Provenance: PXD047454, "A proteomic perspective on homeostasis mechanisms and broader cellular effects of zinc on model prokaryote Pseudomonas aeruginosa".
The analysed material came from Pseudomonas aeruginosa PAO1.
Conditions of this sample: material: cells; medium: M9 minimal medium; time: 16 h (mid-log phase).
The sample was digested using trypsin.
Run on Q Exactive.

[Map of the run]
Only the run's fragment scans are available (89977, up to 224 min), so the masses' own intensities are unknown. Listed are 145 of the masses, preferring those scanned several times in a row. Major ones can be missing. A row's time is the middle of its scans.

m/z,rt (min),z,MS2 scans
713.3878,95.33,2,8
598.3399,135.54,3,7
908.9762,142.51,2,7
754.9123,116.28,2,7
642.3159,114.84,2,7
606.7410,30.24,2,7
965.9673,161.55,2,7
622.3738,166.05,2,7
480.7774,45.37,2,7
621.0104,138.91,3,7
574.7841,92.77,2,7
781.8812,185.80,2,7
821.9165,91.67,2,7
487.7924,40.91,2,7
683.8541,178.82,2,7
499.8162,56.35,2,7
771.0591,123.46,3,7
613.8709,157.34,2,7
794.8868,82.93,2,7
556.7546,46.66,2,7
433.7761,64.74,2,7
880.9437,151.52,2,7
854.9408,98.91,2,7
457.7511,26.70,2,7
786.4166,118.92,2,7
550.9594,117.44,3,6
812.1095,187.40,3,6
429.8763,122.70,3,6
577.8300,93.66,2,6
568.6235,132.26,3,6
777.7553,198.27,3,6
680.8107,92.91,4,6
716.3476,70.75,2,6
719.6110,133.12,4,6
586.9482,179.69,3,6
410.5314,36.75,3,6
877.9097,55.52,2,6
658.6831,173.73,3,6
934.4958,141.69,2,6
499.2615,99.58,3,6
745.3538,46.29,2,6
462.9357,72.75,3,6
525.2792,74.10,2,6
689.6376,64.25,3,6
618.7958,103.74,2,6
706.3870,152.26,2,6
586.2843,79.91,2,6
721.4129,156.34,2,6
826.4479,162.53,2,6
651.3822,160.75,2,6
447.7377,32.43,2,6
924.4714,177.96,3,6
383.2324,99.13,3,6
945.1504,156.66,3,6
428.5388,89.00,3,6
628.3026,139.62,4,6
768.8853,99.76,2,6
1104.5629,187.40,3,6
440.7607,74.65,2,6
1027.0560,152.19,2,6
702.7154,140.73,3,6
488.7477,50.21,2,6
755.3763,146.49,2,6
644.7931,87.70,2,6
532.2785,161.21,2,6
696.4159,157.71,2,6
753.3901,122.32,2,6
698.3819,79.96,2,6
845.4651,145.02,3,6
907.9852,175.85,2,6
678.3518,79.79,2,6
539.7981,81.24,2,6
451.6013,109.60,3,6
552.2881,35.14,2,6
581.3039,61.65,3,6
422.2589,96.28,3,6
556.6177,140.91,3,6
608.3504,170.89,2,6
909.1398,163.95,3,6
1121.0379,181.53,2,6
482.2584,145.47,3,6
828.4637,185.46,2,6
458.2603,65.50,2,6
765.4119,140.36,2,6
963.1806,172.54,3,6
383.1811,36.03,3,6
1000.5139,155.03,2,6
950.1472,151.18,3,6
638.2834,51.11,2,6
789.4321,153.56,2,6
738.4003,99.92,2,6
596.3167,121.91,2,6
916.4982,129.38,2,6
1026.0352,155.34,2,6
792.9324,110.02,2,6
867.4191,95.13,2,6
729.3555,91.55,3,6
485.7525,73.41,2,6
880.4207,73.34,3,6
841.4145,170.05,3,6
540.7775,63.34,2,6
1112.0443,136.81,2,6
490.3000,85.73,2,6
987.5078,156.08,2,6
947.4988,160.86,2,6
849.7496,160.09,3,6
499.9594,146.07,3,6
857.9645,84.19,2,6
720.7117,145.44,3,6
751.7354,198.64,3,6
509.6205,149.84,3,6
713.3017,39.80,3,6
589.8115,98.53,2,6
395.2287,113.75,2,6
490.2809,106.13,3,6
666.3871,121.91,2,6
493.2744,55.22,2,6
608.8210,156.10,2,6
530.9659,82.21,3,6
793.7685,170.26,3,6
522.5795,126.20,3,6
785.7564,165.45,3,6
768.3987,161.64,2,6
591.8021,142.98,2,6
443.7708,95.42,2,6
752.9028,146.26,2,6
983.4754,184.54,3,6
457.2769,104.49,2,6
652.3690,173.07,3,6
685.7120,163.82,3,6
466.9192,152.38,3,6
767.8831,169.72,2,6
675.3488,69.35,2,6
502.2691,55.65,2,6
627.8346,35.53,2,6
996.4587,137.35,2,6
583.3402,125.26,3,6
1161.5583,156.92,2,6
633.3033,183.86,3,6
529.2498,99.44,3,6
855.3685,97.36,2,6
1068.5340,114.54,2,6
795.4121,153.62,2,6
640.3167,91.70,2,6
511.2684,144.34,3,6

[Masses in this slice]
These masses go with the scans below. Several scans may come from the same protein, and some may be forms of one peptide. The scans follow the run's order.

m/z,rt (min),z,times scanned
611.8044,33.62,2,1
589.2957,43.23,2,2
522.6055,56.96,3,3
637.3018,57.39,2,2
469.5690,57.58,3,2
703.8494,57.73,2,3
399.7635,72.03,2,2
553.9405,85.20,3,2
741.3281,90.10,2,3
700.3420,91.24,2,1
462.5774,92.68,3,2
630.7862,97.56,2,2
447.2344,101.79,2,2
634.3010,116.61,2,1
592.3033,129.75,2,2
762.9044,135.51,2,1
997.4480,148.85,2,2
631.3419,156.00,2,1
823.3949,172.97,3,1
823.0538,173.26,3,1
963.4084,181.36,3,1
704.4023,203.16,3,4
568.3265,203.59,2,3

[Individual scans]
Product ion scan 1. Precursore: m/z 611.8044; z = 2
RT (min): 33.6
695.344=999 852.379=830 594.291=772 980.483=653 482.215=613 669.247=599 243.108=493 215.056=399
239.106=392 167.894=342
Ion assignments:
* 594.291 = y(6)
* 852.379 = y(8)
* 980.483 = y(9)
Top hit: ELKEEAGYGAR - 75%
Source protein: Nudix hydrolase domain-containing protein (PA5176, Q9HU13), if the peptide is right

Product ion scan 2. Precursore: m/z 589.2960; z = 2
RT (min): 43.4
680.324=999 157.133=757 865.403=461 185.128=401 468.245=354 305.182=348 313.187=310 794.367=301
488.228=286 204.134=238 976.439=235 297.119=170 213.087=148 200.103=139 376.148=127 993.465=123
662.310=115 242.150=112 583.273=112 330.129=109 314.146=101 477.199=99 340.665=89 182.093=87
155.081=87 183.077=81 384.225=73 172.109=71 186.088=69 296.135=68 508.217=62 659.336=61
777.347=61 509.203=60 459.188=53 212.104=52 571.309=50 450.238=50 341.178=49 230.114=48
Ion assignments:
* 204.134 = y(2)
* 305.182 = y(3)
* 468.245 = y(4)
* 583.273 = y(5)
* 680.324 = y(6)
* 340.665 = y(6)^2+
* 794.367 = y(7)
* 865.403 = y(8)
* 993.465 = y(9)
* 185.128 = b(2)
* 313.187 = b(3)
* 384.225 = b(4)
* 450.238 = y(4)-H2O
* 662.310 = y(6)-H2O
* 777.347 = y(7)-NH3
* 976.439 = y(9)-NH3
* 488.228 = y(9)-H2O^2+
* 157.133 = a(2)
* 172.109 = internal QA-CO
* 186.088 = internal AN
* 200.103 = internal QA
* 212.104 = internal NP
* 213.087 = internal PD
* 242.150 = internal LQ
* 314.146 = internal QAN
* 376.148 = internal PDY
* 477.199 = internal PDYT
Top hit: ALQANPDYTGK - 99%
Source protein: Poly(A) polymerase I (pcnB, Q9HV72)

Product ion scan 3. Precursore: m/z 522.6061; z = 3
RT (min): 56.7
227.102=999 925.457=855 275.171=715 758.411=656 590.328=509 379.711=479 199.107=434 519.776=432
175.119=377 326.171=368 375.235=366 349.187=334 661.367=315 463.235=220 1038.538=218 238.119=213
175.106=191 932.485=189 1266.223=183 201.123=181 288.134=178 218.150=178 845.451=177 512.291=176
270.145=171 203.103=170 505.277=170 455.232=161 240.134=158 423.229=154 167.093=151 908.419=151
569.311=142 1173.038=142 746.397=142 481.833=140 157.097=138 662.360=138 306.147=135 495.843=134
Ion assignments:
* 175.119 = y(1)
* 375.235 = y(3)
* 512.291 = y(4)
* 925.457 = y(8)
* 463.235 = y(8)^2+
* 1038.538 = y(9)
* 519.776 = y(9)^2+
* 569.311 = y(10)^2+
* 203.103 = b(2)
* 175.106 = a(2)
* 326.171 = internal PEV
Top hit: TTPEVIGNNQHSLR - 99%
Source protein: Poly(A) polymerase I (pcnB, Q9HV72)

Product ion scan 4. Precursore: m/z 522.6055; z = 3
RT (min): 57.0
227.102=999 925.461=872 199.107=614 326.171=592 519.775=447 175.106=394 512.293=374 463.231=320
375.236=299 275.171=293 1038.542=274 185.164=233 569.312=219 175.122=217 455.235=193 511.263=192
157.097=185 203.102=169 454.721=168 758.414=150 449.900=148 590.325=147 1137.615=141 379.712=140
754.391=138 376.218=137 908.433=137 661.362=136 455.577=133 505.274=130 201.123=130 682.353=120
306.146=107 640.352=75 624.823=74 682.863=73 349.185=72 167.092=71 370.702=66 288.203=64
Same precursor as scan 3 and at about the same time. Shared peaks include scan 3's y(1), y(3), y(4), y(8), y(8)^2+, y(9), y(9)^2+ and y(10)^2+.
Ion assignments:
* 175.122 = y(1)
* 288.203 = y(2)
* 375.236 = y(3)
* 512.293 = y(4)
* 640.352 = y(5)
* 754.391 = y(6)
* 925.461 = y(8)
* 463.231 = y(8)^2+
* 1038.542 = y(9)
* 519.775 = y(9)^2+
* 1137.615 = y(10)
* 569.312 = y(10)^2+
* 682.353 = y(12)^2+
* 203.102 = b(2)
* 454.721 = y(8)-NH3^2+
* 511.263 = y(9)-NH3^2+
* 624.823 = y(11)-H2O^2+
* 908.433 = b(9)-H2O
* 175.106 = a(2)
* 199.107 = internal TP
* 201.123 = internal SL
* 227.102 = internal PE
* 326.171 = internal PEV
Top hit: TTPEVIGNNQHSLR - 99%
Source protein: Poly(A) polymerase I (pcnB, Q9HV72)

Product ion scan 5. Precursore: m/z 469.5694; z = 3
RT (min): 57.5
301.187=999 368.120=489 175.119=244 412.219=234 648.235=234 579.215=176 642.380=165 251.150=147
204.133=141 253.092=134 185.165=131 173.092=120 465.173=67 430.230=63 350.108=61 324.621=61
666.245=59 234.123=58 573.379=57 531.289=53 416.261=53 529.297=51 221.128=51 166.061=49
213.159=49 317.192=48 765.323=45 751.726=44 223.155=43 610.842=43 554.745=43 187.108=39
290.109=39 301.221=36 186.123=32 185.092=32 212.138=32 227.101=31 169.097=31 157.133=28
Ion assignments:
* 204.133 = y(2)
* 301.187 = y(3)
* 430.230 = y(4)
* 529.297 = y(5)
* 642.380 = y(6)
* 253.092 = b(2)
* 368.120 = b(3)
* 465.173 = b(4)
* 579.215 = b(5)
* 290.109 = b(5)^2+
* 666.245 = b(6)
* 765.323 = b(7)
* 186.123 = y(2)-H2O
* 187.108 = y(2)-NH3
* 412.219 = y(4)-H2O
* 350.108 = b(3)-H2O
* 648.235 = b(6)-H2O
* 324.621 = b(6)-H2O^2+
* 185.165 = internal VL-CO
* 213.159 = internal VL
* 227.101 = internal EP
Top hit: HDDPNSVLVEPGK - 99%
Source protein: Copper-resistant cuproprotein CopI (copI, Q9I036)

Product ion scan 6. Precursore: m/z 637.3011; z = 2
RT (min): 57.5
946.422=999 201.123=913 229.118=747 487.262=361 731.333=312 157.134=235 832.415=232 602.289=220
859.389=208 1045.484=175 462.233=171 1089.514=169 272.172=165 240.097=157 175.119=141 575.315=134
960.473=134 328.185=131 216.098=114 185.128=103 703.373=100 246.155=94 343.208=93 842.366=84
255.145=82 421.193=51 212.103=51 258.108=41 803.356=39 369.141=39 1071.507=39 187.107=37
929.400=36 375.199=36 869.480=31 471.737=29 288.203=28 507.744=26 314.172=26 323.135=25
Ion assignments:
* 175.119 = y(1)
* 272.172 = y(2)
* 343.208 = y(3)
* 487.262 = y(5)
* 602.289 = y(6)
* 731.333 = y(7)
* 859.389 = y(8)
* 946.422 = y(9)
* 1045.484 = y(10)
* 229.118 = b(2)
* 328.185 = b(3)
* 255.145 = y(2)-NH3
* 842.366 = y(8)-NH3
* 421.193 = y(8)-H2O^2+
* 929.400 = y(9)-NH3
* 201.123 = a(2)
* 187.107 = internal VS
* 216.098 = internal SQ
* 240.097 = internal QE-H2O
* 258.108 = internal QE
Top hit: DLVSQEDGSAPR - 99%
Source protein: Poly(A) polymerase I (pcnB, Q9HV72)

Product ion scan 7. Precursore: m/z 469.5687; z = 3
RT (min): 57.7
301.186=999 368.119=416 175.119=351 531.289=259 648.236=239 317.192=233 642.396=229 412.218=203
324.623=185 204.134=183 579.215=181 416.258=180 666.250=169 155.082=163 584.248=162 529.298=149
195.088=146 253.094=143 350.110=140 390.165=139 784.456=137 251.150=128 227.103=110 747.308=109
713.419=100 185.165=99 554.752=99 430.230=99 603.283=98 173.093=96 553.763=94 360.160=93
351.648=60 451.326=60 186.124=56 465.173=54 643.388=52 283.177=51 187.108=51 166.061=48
Same precursor as scan 5 and at about the same time. Shared peaks include that scan's b(3), b(4), b(5), b(6), y(2), y(3), y(4) and y(5).
Ion assignments:
* 204.134 = y(2)
* 301.186 = y(3)
* 430.230 = y(4)
* 529.298 = y(5)
* 253.094 = b(2)
* 368.119 = b(3)
* 465.173 = b(4)
* 579.215 = b(5)
* 666.250 = b(6)
* 553.763 = b(10)^2+
* 186.124 = y(2)-H2O
* 187.108 = y(2)-NH3
* 283.177 = y(3)-H2O
* 412.218 = y(4)-H2O
* 350.110 = b(3)-H2O
* 648.236 = b(6)-H2O
* 324.623 = b(6)-H2O^2+
* 747.308 = b(7)-H2O
* 155.082 = internal PG
* 227.103 = internal EP
Top hit: HDDPNSVLVEPGK - 99%
Source protein: Copper-resistant cuproprotein CopI (copI, Q9I036)
Looks chimeric with: GHPEYYQDVAAR/3 at m/z 469.22, with y(1) 175.119, b(2) 195.088, y(3) 317.192, y(4) 416.258, y(5) 531.289, b(5) 584.248

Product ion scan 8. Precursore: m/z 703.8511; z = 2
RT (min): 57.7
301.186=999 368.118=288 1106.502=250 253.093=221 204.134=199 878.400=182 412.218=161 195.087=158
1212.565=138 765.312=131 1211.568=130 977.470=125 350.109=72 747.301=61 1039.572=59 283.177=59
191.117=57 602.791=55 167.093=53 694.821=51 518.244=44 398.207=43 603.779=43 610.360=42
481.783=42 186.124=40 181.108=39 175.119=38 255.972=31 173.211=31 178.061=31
The same neutral mass as scan 5, at another charge and at about the same time. The peaks in common include scan 5's b(2), b(3), b(7), y(2) and y(3).
Ion assignments:
* 204.134 = y(2)
* 301.186 = y(3)
* 1039.572 = y(10)
* 253.093 = b(2)
* 368.118 = b(3)
* 765.312 = b(7)
* 878.400 = b(8)
* 977.470 = b(9)
* 1106.502 = b(10)
* 186.124 = y(2)-H2O
* 283.177 = y(3)-H2O
* 412.218 = y(4)-H2O
* 350.109 = b(3)-H2O
* 747.301 = b(7)-H2O
Top hit: HDDPNSVLVEPGK - 99%
Source protein: Copper-resistant cuproprotein CopI (copI, Q9I036)

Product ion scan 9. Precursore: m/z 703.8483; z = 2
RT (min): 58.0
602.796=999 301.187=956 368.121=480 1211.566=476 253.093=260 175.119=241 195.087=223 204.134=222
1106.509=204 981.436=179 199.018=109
Same neutral mass as scan 7, at another charge and at about the same time. Recurring here: scan 7's b(2), b(3), y(2) and y(3).
Ion assignments:
* 204.134 = y(2)
* 301.187 = y(3)
* 253.093 = b(2)
* 368.121 = b(3)
* 1106.509 = b(10)
Top hit: HDDPNSVLVEPGK - 90%
Source protein: Copper-resistant cuproprotein CopI (copI, Q9I036)

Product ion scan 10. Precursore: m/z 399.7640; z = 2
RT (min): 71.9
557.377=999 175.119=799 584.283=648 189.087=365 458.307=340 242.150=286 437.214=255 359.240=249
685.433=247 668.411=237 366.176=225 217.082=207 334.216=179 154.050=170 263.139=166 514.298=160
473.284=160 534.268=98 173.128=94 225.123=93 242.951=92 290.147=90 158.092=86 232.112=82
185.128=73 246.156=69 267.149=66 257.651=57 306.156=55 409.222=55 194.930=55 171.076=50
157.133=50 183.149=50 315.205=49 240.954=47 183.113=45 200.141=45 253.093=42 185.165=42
Ion assignments:
* 175.119 = y(1)
* 246.156 = y(2)
* 359.240 = y(3)
* 458.307 = y(4)
* 557.377 = y(5)
* 685.433 = y(6)
* 242.150 = b(2)
* 158.092 = y(1)-NH3
* 668.411 = y(6)-NH3
* 225.123 = b(2)-NH3
* 157.133 = internal LA-CO
* 185.128 = internal LA
Top hit: IQVVLAR - 99%
Source protein: Nudix hydrolase domain-containing protein (PA5176, Q9HU13)

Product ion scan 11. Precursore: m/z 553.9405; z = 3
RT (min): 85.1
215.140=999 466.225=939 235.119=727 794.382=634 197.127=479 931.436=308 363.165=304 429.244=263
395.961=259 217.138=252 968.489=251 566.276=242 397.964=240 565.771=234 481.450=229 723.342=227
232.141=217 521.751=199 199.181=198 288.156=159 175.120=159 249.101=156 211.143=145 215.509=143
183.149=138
Ion assignments:
* 175.120 = y(1)
* 232.141 = y(2)
* 723.342 = y(6)
* 794.382 = y(7)
* 931.436 = y(8)
* 466.225 = y(8)^2+
* 565.771 = y(10)^2+
* 215.140 = a(2)
* 288.156 = internal LSS
* 363.165 = internal QFS
* 566.276 = y(10)^2+ isotope
Top hit: ELSSLAQHAQFSEGR - 90%
Source protein: Nudix hydrolase domain-containing protein (PA5176, Q9HU13)

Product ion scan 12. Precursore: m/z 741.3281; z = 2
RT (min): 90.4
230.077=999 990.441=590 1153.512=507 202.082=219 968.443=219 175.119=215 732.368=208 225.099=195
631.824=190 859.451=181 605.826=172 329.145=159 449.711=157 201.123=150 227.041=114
Ion assignments:
* 175.119 = y(1)
* 990.441 = y(9)
* 1153.512 = y(10)
* 230.077 = b(2)
* 329.145 = b(3)
* 202.082 = a(2)
* 201.123 = internal SL
Top hit: DNVYGSLEDDAQR - 90%
Source protein: Poly(A) polymerase I (pcnB, Q9HV72)

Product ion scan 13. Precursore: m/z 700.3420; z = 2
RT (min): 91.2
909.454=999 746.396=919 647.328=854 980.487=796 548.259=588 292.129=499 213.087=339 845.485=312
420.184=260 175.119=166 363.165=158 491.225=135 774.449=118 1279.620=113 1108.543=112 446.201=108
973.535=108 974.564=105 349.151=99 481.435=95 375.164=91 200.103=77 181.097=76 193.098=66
Ion assignments:
* 175.119 = y(1)
* 548.259 = y(5)
* 647.328 = y(6)
* 746.396 = y(7)
* 980.487 = y(9)
* 1108.543 = y(10)
* 292.129 = b(3)
* 420.184 = b(4)
* 491.225 = b(5)
* 909.454 = b(9)
* 200.103 = internal QA
* 349.151 = internal GYQ
* 363.165 = internal YQA
Top hit: AGYQAYVVGGC[Carbamidomethyl]VR - 99%
Source protein: Poly(A) polymerase I (pcnB, Q9HV72)

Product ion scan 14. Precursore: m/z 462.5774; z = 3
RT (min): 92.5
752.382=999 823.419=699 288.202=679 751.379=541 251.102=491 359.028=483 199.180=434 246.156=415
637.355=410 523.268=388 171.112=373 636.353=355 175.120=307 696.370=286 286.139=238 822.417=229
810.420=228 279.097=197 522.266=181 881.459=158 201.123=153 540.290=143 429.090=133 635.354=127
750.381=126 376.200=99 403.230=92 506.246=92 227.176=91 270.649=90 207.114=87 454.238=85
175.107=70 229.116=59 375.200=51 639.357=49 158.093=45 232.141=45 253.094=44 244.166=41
Ion assignments:
* 175.120 = y(1)
* 288.202 = y(2)
* 403.230 = y(3)
* 540.290 = y(4)
* 270.649 = y(4)^2+
* 639.357 = y(5)
* 696.370 = y(6)
* 810.420 = y(7)
* 881.459 = y(8)
* 227.176 = b(2)
* 158.093 = y(1)-NH3
* 523.268 = y(4)-NH3
* 199.180 = a(2)
Top hit: LLDYANGVHDIR - 99%
Source protein: Poly(A) polymerase I (pcnB, Q9HV72)

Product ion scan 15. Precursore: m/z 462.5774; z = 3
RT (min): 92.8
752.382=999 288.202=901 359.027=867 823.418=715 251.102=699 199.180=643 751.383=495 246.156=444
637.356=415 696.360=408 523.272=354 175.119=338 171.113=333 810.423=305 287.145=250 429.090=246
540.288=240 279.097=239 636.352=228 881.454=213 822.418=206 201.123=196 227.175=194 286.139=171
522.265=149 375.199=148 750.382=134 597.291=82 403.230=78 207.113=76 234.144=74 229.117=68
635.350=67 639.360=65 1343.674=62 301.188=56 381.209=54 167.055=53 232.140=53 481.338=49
Same precursor as scan 14 and at about the same time. Shared peaks include scan 14's b(2), y(1), y(2), y(3), y(4), y(5), y(7) and y(8).
Ion assignments:
* 175.119 = y(1)
* 288.202 = y(2)
* 403.230 = y(3)
* 540.288 = y(4)
* 639.360 = y(5)
* 810.423 = y(7)
* 881.454 = y(8)
* 227.175 = b(2)
* 199.180 = a(2)
Top hit: LLDYANGVHDIR - 99%
Source protein: Poly(A) polymerase I (pcnB, Q9HV72)

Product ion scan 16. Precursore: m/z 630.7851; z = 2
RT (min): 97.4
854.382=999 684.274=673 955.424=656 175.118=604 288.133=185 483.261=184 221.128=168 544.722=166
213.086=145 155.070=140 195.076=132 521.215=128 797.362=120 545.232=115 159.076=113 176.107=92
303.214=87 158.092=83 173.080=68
Ion assignments:
* 175.118 = y(1)
* 521.215 = y(4)
* 684.274 = y(5)
* 797.362 = y(6)
* 854.382 = y(7)
* 955.424 = y(8)
* 159.076 = b(2)
* 158.092 = y(1)-NH3
* 288.133 = b(3)-H2O
Top hit: ASFTGLYC[Carbamidomethyl]ADR - 99%
Source protein: Probable purine/pyrimidine phosphoribosyl transferase (PA4645, Q9HVE7)

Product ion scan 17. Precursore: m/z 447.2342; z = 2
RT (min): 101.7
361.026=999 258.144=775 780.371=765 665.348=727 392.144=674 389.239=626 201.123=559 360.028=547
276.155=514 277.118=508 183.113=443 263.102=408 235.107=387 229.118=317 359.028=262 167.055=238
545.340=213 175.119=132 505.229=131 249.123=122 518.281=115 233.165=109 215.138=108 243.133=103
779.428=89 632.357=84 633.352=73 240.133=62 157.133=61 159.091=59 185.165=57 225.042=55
Ion assignments:
* 276.155 = y(2)
* 389.239 = y(3)
* 518.281 = y(4)
* 665.348 = y(5)
* 780.371 = y(6)
* 229.118 = b(2)
* 505.229 = b(4)
* 258.144 = y(2)-H2O
* 201.123 = a(2)
* 215.138 = internal EI-CO
* 235.107 = internal DF-CO
* 243.133 = internal EI
* 249.123 = internal FE-CO
* 263.102 = internal DF
* 277.118 = internal FE
* 392.144 = internal DFE
Top hit: LDFEIEK - 99%
Source protein: Poly(A) polymerase I (pcnB, Q9HV72)

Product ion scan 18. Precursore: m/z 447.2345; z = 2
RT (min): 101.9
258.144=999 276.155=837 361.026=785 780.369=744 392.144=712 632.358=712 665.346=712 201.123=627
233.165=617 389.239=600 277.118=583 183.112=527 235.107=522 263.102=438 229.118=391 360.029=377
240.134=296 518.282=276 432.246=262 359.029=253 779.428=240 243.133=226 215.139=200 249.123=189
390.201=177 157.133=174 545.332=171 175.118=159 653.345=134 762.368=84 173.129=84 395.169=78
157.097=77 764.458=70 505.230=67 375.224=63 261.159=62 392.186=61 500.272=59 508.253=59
Same precursor as scan 17 and at about the same time. Recurring here: scan 17's b(2), b(4), y(2), y(3), y(4), y(5) and y(6).
Ion assignments:
* 276.155 = y(2)
* 389.239 = y(3)
* 518.282 = y(4)
* 665.346 = y(5)
* 780.369 = y(6)
* 229.118 = b(2)
* 505.230 = b(4)
* 258.144 = y(2)-H2O
* 500.272 = y(4)-H2O
* 762.368 = y(6)-H2O
* 201.123 = a(2)
* 390.201 = internal FEI
* 392.144 = internal DFE
Top hit: LDFEIEK - 99%
Source protein: Poly(A) polymerase I (pcnB, Q9HV72)
Looks chimeric with: IFSLGVEK/2 at m/z 446.76, with b(2) 261.159, y(3) 375.224, y(4) 432.246, y(5) 545.332, y(6) 632.358, y(7) 779.428

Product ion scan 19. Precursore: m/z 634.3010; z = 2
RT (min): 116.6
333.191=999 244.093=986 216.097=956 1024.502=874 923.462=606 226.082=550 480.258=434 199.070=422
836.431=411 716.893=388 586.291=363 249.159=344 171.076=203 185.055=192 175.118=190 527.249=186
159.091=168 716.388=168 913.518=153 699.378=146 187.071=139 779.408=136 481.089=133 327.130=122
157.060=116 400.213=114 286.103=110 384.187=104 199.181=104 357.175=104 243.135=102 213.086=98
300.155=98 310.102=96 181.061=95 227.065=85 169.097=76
Ion assignments:
* 333.191 = y(2)
* 480.258 = y(3)
* 779.408 = y(6)
* 836.431 = y(7)
* 923.462 = y(8)
* 1024.502 = y(9)
* 244.093 = b(2)
* 226.082 = b(2)-H2O
* 227.065 = b(2)-NH3
* 327.130 = b(3)-H2O
* 216.097 = a(2)
* 187.071 = internal GE
* 243.135 = internal EL
* 300.155 = internal GEL
* 357.175 = internal GGEL
* 159.091 = immonium W
Top hit: NETSGGELFWK - 99%
Source protein: Probable purine/pyrimidine phosphoribosyl transferase (PA4645, Q9HVE7)

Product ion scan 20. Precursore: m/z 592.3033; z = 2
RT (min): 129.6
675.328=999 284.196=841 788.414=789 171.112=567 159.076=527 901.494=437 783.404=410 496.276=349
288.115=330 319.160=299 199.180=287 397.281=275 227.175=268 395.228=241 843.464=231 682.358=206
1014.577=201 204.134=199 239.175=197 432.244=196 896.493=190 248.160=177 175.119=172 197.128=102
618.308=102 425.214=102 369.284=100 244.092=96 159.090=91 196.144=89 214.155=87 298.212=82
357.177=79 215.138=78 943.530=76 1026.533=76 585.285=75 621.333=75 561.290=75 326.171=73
Ion assignments:
* 248.160 = y(2)
* 395.228 = y(3)
* 496.276 = y(4)
* 682.358 = y(5)
* 783.404 = y(6)
* 896.493 = y(7)
* 159.076 = b(2)
* 288.115 = b(3)
* 159.090 = immonium W
Top hit: SAELTWTFTK - 99%
Source protein: Copper-resistant cuproprotein CopI (copI, Q9I036)
Looks chimeric with: AVILLGGELDGK/2 at m/z 592.85, with b(2) 171.112, y(2) 204.134, b(3) 284.196, y(3) 319.160, b(4) 397.281, y(4) 432.244, y(5) 561.290, y(6) 618.308, y(7) 675.328, y(8) 788.414, y(9) 901.494, y(10) 1014.577

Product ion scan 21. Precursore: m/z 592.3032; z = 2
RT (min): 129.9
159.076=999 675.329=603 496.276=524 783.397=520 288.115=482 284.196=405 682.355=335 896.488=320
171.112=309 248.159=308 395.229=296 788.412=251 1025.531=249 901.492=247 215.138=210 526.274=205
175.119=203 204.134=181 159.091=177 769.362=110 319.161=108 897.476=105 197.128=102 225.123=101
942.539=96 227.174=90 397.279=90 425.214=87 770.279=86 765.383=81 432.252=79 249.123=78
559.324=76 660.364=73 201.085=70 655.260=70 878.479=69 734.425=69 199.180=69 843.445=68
The same precursor as scan 20 and at about the same time. Recurring here: that scan's b(2), b(3), y(2), y(3), y(4), y(5), y(6) and y(7).
Ion assignments:
* 248.159 = y(2)
* 395.229 = y(3)
* 496.276 = y(4)
* 682.355 = y(5)
* 783.397 = y(6)
* 896.488 = y(7)
* 1025.531 = y(8)
* 159.076 = b(2)
* 288.115 = b(3)
* 765.383 = y(6)-H2O
* 878.479 = y(7)-H2O
* 197.128 = internal LT-H2O
* 201.085 = internal AE
* 215.138 = internal LT
* 249.123 = internal TF
* 159.091 = immonium W
Top hit: SAELTWTFTK - 99%
Source protein: Copper-resistant cuproprotein CopI (copI, Q9I036)
Looks chimeric with: AVILLGGELDGK/2 at m/z 592.85, with b(2) 171.112, y(2) 204.134, b(3) 284.196, y(3) 319.161, b(4) 397.279, y(7) 675.329, y(8) 788.412, y(9) 901.492

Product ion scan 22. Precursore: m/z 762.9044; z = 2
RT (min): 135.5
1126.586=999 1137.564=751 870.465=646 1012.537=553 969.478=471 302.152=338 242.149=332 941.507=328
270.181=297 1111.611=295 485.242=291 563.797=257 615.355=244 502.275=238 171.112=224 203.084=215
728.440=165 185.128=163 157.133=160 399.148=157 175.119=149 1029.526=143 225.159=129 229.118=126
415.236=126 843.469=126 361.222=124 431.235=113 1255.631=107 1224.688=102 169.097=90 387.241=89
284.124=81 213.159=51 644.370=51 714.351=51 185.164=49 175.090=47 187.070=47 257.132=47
Ion assignments:
* 175.119 = y(1)
* 431.235 = y(4)
* 502.275 = y(5)
* 615.355 = y(6)
* 728.440 = y(7)
* 843.469 = y(8)
* 1029.526 = y(10)
* 1126.586 = y(11)
* 563.797 = y(11)^2+
* 1255.631 = y(12)
* 171.112 = b(2)
* 270.181 = b(3)
* 485.242 = y(5)-NH3
* 284.124 = internal EPG
* 399.148 = internal PGED
Top hit: GLVEPGEDILAAANR - 99%
Source protein: Nudix hydrolase domain-containing protein (PA5176, Q9HU13)
Looks chimeric with: AMVLVAAPEGIEAVR/2 at m/z 763.42, with b(2) 203.084, b(3) 302.152, b(4) 415.236, y(6) 644.370, y(8) 870.465, y(9) 941.507, y(10) 1012.537, y(11) 1111.611, y(12) 1224.688

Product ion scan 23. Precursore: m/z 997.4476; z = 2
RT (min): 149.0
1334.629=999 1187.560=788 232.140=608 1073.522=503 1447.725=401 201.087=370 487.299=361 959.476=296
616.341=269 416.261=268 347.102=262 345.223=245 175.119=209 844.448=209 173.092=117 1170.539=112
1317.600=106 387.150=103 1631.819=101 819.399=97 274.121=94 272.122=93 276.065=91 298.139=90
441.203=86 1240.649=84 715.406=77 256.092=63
Ion assignments:
* 175.119 = y(1)
* 232.140 = y(2)
* 345.223 = y(3)
* 416.261 = y(4)
* 487.299 = y(5)
* 616.341 = y(6)
* 715.406 = y(7)
* 844.448 = y(8)
* 959.476 = y(9)
* 1073.522 = y(10)
* 1187.560 = y(11)
* 1334.629 = y(12)
* 1447.725 = y(13)
* 201.087 = b(2)
* 272.122 = b(3)
* 387.150 = b(4)
* 1170.539 = y(11)-NH3
* 1317.600 = y(12)-NH3
* 173.092 = a(2)
* 274.121 = internal C[Carbamidomethyl]L
* 276.065 = internal DC[Carbamidomethyl]
* 347.102 = internal ADC[Carbamidomethyl]
Top hit: AEADC[Carbamidomethyl]LFNNDEVEAAIGR - 99%
Source protein: Probable purine/pyrimidine phosphoribosyl transferase (PA4645, Q9HVE7)

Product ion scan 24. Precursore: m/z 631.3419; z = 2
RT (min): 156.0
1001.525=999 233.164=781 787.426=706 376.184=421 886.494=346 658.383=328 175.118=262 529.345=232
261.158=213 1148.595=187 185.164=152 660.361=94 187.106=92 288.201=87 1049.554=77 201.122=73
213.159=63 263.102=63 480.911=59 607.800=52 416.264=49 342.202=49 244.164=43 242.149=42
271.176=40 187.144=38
Ion assignments:
* 175.118 = y(1)
* 288.201 = y(2)
* 416.264 = y(3)
* 529.345 = y(4)
* 658.383 = y(5)
* 787.426 = y(6)
* 886.494 = y(7)
* 1001.525 = y(8)
* 1148.595 = y(9)
* 261.158 = b(2)
* 376.184 = b(3)
* 271.176 = y(2)-NH3
* 233.164 = a(2)
* 242.149 = internal LQ
* 263.102 = internal FD
Top hit: LFDVEELQLR - 99%
Source protein: Nudix hydrolase domain-containing protein (PA5176, Q9HU13)

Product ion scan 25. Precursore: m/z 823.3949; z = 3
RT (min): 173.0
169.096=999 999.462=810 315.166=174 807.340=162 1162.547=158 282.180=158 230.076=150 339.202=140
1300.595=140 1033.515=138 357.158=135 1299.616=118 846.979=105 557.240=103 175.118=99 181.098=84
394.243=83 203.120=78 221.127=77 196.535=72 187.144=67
Ion assignments:
* 175.118 = y(1)
* 807.340 = y(6)
* 1033.515 = y(8)
* 1162.547 = y(9)
* 1299.616 = y(10)
* 999.462 = y(17)^2+
* 357.158 = b(4)
* 169.096 = internal PA
* 282.180 = internal PAI
* 557.240 = internal PAMQE
Top hit: GMPAIPAMQEAAHELISEQC[Carbamidomethyl]QR selected as M+1 - 90%
Source protein: Poly(A) polymerase I (pcnB, Q9HV72)

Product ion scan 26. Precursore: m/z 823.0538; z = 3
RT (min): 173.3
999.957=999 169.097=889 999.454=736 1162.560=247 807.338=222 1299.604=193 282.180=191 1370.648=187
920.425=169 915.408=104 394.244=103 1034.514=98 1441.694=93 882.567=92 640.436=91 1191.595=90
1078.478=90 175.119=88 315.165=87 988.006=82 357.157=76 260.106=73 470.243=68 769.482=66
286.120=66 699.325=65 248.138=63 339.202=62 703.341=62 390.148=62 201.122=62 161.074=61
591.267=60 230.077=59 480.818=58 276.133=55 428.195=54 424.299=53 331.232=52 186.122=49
Ion assignments:
* 175.119 = y(1)
* 591.267 = y(4)
* 807.338 = y(6)
* 920.425 = y(7)
* 1162.560 = y(9)
* 1299.604 = y(10)
* 1370.648 = y(11)
* 1441.694 = y(12)
* 915.408 = y(15)^2+
* 999.454 = y(17)^2+
* 286.120 = b(3)
* 357.157 = b(4)
* 470.243 = b(5)
* 161.074 = a(2)
* 282.180 = internal PAI
* 428.195 = internal PAMQ
* 999.957 = y(17)^2+ isotope
Top hit: GMPAIPAMQEAAHELISEQC[Carbamidomethyl]QR - 99%
Source protein: Poly(A) polymerase I (pcnB, Q9HV72)

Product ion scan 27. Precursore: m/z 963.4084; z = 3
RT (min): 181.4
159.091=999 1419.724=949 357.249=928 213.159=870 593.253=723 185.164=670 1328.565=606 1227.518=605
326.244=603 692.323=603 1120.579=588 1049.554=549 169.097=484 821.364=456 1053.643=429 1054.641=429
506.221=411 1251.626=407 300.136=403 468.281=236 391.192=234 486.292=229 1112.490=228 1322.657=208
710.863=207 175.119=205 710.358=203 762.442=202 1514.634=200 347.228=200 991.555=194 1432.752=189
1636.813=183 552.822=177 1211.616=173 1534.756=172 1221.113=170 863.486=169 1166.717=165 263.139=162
Ion assignments:
* 175.119 = y(1)
* 391.192 = y(3)
* 506.221 = y(4)
* 593.253 = y(5)
* 692.323 = y(6)
* 821.364 = y(7)
* 1112.490 = y(9)
* 1227.518 = y(10)
* 1328.565 = y(11)
* 1514.634 = y(12)
* 159.091 = immonium W
Top hit: ESAGEETEGLGQWWTDYQEVSDSER - 90%
Source protein: Poly(A) polymerase I (pcnB, Q9HV72)
Looks chimeric with: VILVNSNPATIMTDPAMADATYIEPIK/3 at m/z 963.49, with b(2) 213.159, b(3) 326.244, y(3) 357.249, y(4) 486.292, y(6) 762.442, y(7) 863.486, y(9) 1049.554, y(11) 1251.626, y(13) 1419.724, y(14) 1534.756

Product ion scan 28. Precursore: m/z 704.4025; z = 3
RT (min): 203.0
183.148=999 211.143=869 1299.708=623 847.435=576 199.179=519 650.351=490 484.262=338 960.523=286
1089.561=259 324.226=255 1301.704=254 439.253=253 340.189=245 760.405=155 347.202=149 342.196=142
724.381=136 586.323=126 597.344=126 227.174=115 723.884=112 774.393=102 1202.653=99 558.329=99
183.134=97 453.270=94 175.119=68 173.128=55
Ion assignments:
* 175.119 = y(1)
* 347.202 = y(3)
* 484.262 = y(4)
* 597.344 = y(5)
* 760.405 = y(6)
* 847.435 = y(7)
* 960.523 = y(8)
* 1089.561 = y(9)
* 1202.653 = y(10)
* 1299.708 = y(11)
* 650.351 = y(11)^2+
* 723.884 = y(12)^2+
* 227.174 = b(2)
* 324.226 = b(3)
* 199.179 = a(2)
* 183.148 = internal LP-CO
* 211.143 = internal LP
* 439.253 = internal PLLD
* 453.270 = internal PLEL
* 586.323 = internal PLLDF
* 724.381 = y(12)^2+ isotope
Top hit: LLPLLDFPLELSYLHATR - 99%
Source protein: Probable purine/pyrimidine phosphoribosyl transferase (PA4645, Q9HVE7)

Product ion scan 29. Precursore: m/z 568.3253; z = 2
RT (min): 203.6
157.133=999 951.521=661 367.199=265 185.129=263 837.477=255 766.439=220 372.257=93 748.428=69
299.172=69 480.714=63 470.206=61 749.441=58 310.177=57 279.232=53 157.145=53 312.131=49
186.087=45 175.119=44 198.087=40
Ion assignments:
* 175.119 = y(1)
* 837.477 = y(7)
* 951.521 = y(8)
* 185.129 = b(2)
* 299.172 = b(3)
* 157.133 = a(2)
* 186.087 = internal AN
Top hit: LANRQHVAAR - 90%
Source protein: UvrABC system protein C (uvrC, Q9I0Q1)

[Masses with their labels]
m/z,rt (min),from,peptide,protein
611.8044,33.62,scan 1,ELKEEAGYGAR (uncertain),"Nudix hydrolase domain-containing protein (Q9HU13), if the peptide is right"
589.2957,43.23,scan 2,ALQANPDYTGK,pcnB
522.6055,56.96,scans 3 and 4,TTPEVIGNNQHSLR,pcnB
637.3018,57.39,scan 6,DLVSQEDGSAPR,pcnB
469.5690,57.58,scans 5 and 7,HDDPNSVLVEPGK,copI
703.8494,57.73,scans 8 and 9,HDDPNSVLVEPGK,copI
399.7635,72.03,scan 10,IQVVLAR,Nudix hydrolase domain-containing protein (Q9HU13)
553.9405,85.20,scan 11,ELSSLAQHAQFSEGR,Nudix hydrolase domain-containing protein (Q9HU13)
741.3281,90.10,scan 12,DNVYGSLEDDAQR,pcnB
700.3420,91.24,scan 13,AGYQAYVVGGC[Carbamidomethyl]VR,pcnB
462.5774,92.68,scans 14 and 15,LLDYANGVHDIR,pcnB
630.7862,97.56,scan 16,ASFTGLYC[Carbamidomethyl]ADR,Probable purine/pyrimidine phosphoribosyl transferase (Q9HVE7)
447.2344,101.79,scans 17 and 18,LDFEIEK,pcnB
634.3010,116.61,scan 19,NETSGGELFWK,Probable purine/pyrimidine phosphoribosyl transferase (Q9HVE7)
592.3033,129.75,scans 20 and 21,SAELTWTFTK,copI
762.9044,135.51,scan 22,GLVEPGEDILAAANR,Nudix hydrolase domain-containing protein (Q9HU13)
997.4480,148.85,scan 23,AEADC[Carbamidomethyl]LFNNDEVEAAIGR,Probable purine/pyrimidine phosphoribosyl transferase (Q9HVE7)
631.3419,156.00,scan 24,LFDVEELQLR,Nudix hydrolase domain-containing protein (Q9HU13)
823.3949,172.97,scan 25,GMPAIPAMQEAAHELISEQC[Carbamidomethyl]QR selected as M+1,pcnB
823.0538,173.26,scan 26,GMPAIPAMQEAAHELISEQC[Carbamidomethyl]QR,pcnB
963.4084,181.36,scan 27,ESAGEETEGLGQWWTDYQEVSDSER,pcnB
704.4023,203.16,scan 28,LLPLLDFPLELSYLHATR,Probable purine/pyrimidine phosphoribosyl transferase (Q9HVE7)
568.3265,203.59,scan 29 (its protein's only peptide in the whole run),LANRQHVAAR,uvrC (rests on one peptide)

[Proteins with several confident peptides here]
- Scans 2, 3, 4, 6, 12, 13, 14, 15, 17, 18, 25, 26 and 27: 9 peptides of Poly(A) polymerase I (pcnB, Q9HV72). These scans cover residues 21-34, 52-64, 143-155, 172-183, 214-220, 277-287, 331-352, 401-425 and 431-442 of its 467 residues.
- Scans 5, 7, 8, 9, 20 and 21: 2 peptides of Copper-resistant cuproprotein CopI (copI, Q9I036). These scans cover residues 133-155 of its 181 residues.
- Scans 10, 11, 22 and 24: 4 peptides of Nudix hydrolase domain-containing protein (PA5176, Q9HU13). These scans cover residues 18-27, 80-94, 124-130 and 154-168 of its 188 residues. Scan 1 may belong here too.
- Scans 16, 19, 23 and 28: 4 peptides of Probable purine/pyrimidine phosphoribosyl transferase (PA4645, Q9HVE7). These scans cover residues 13-30, 60-77, 80-90 and 150-160 of its 185 residues.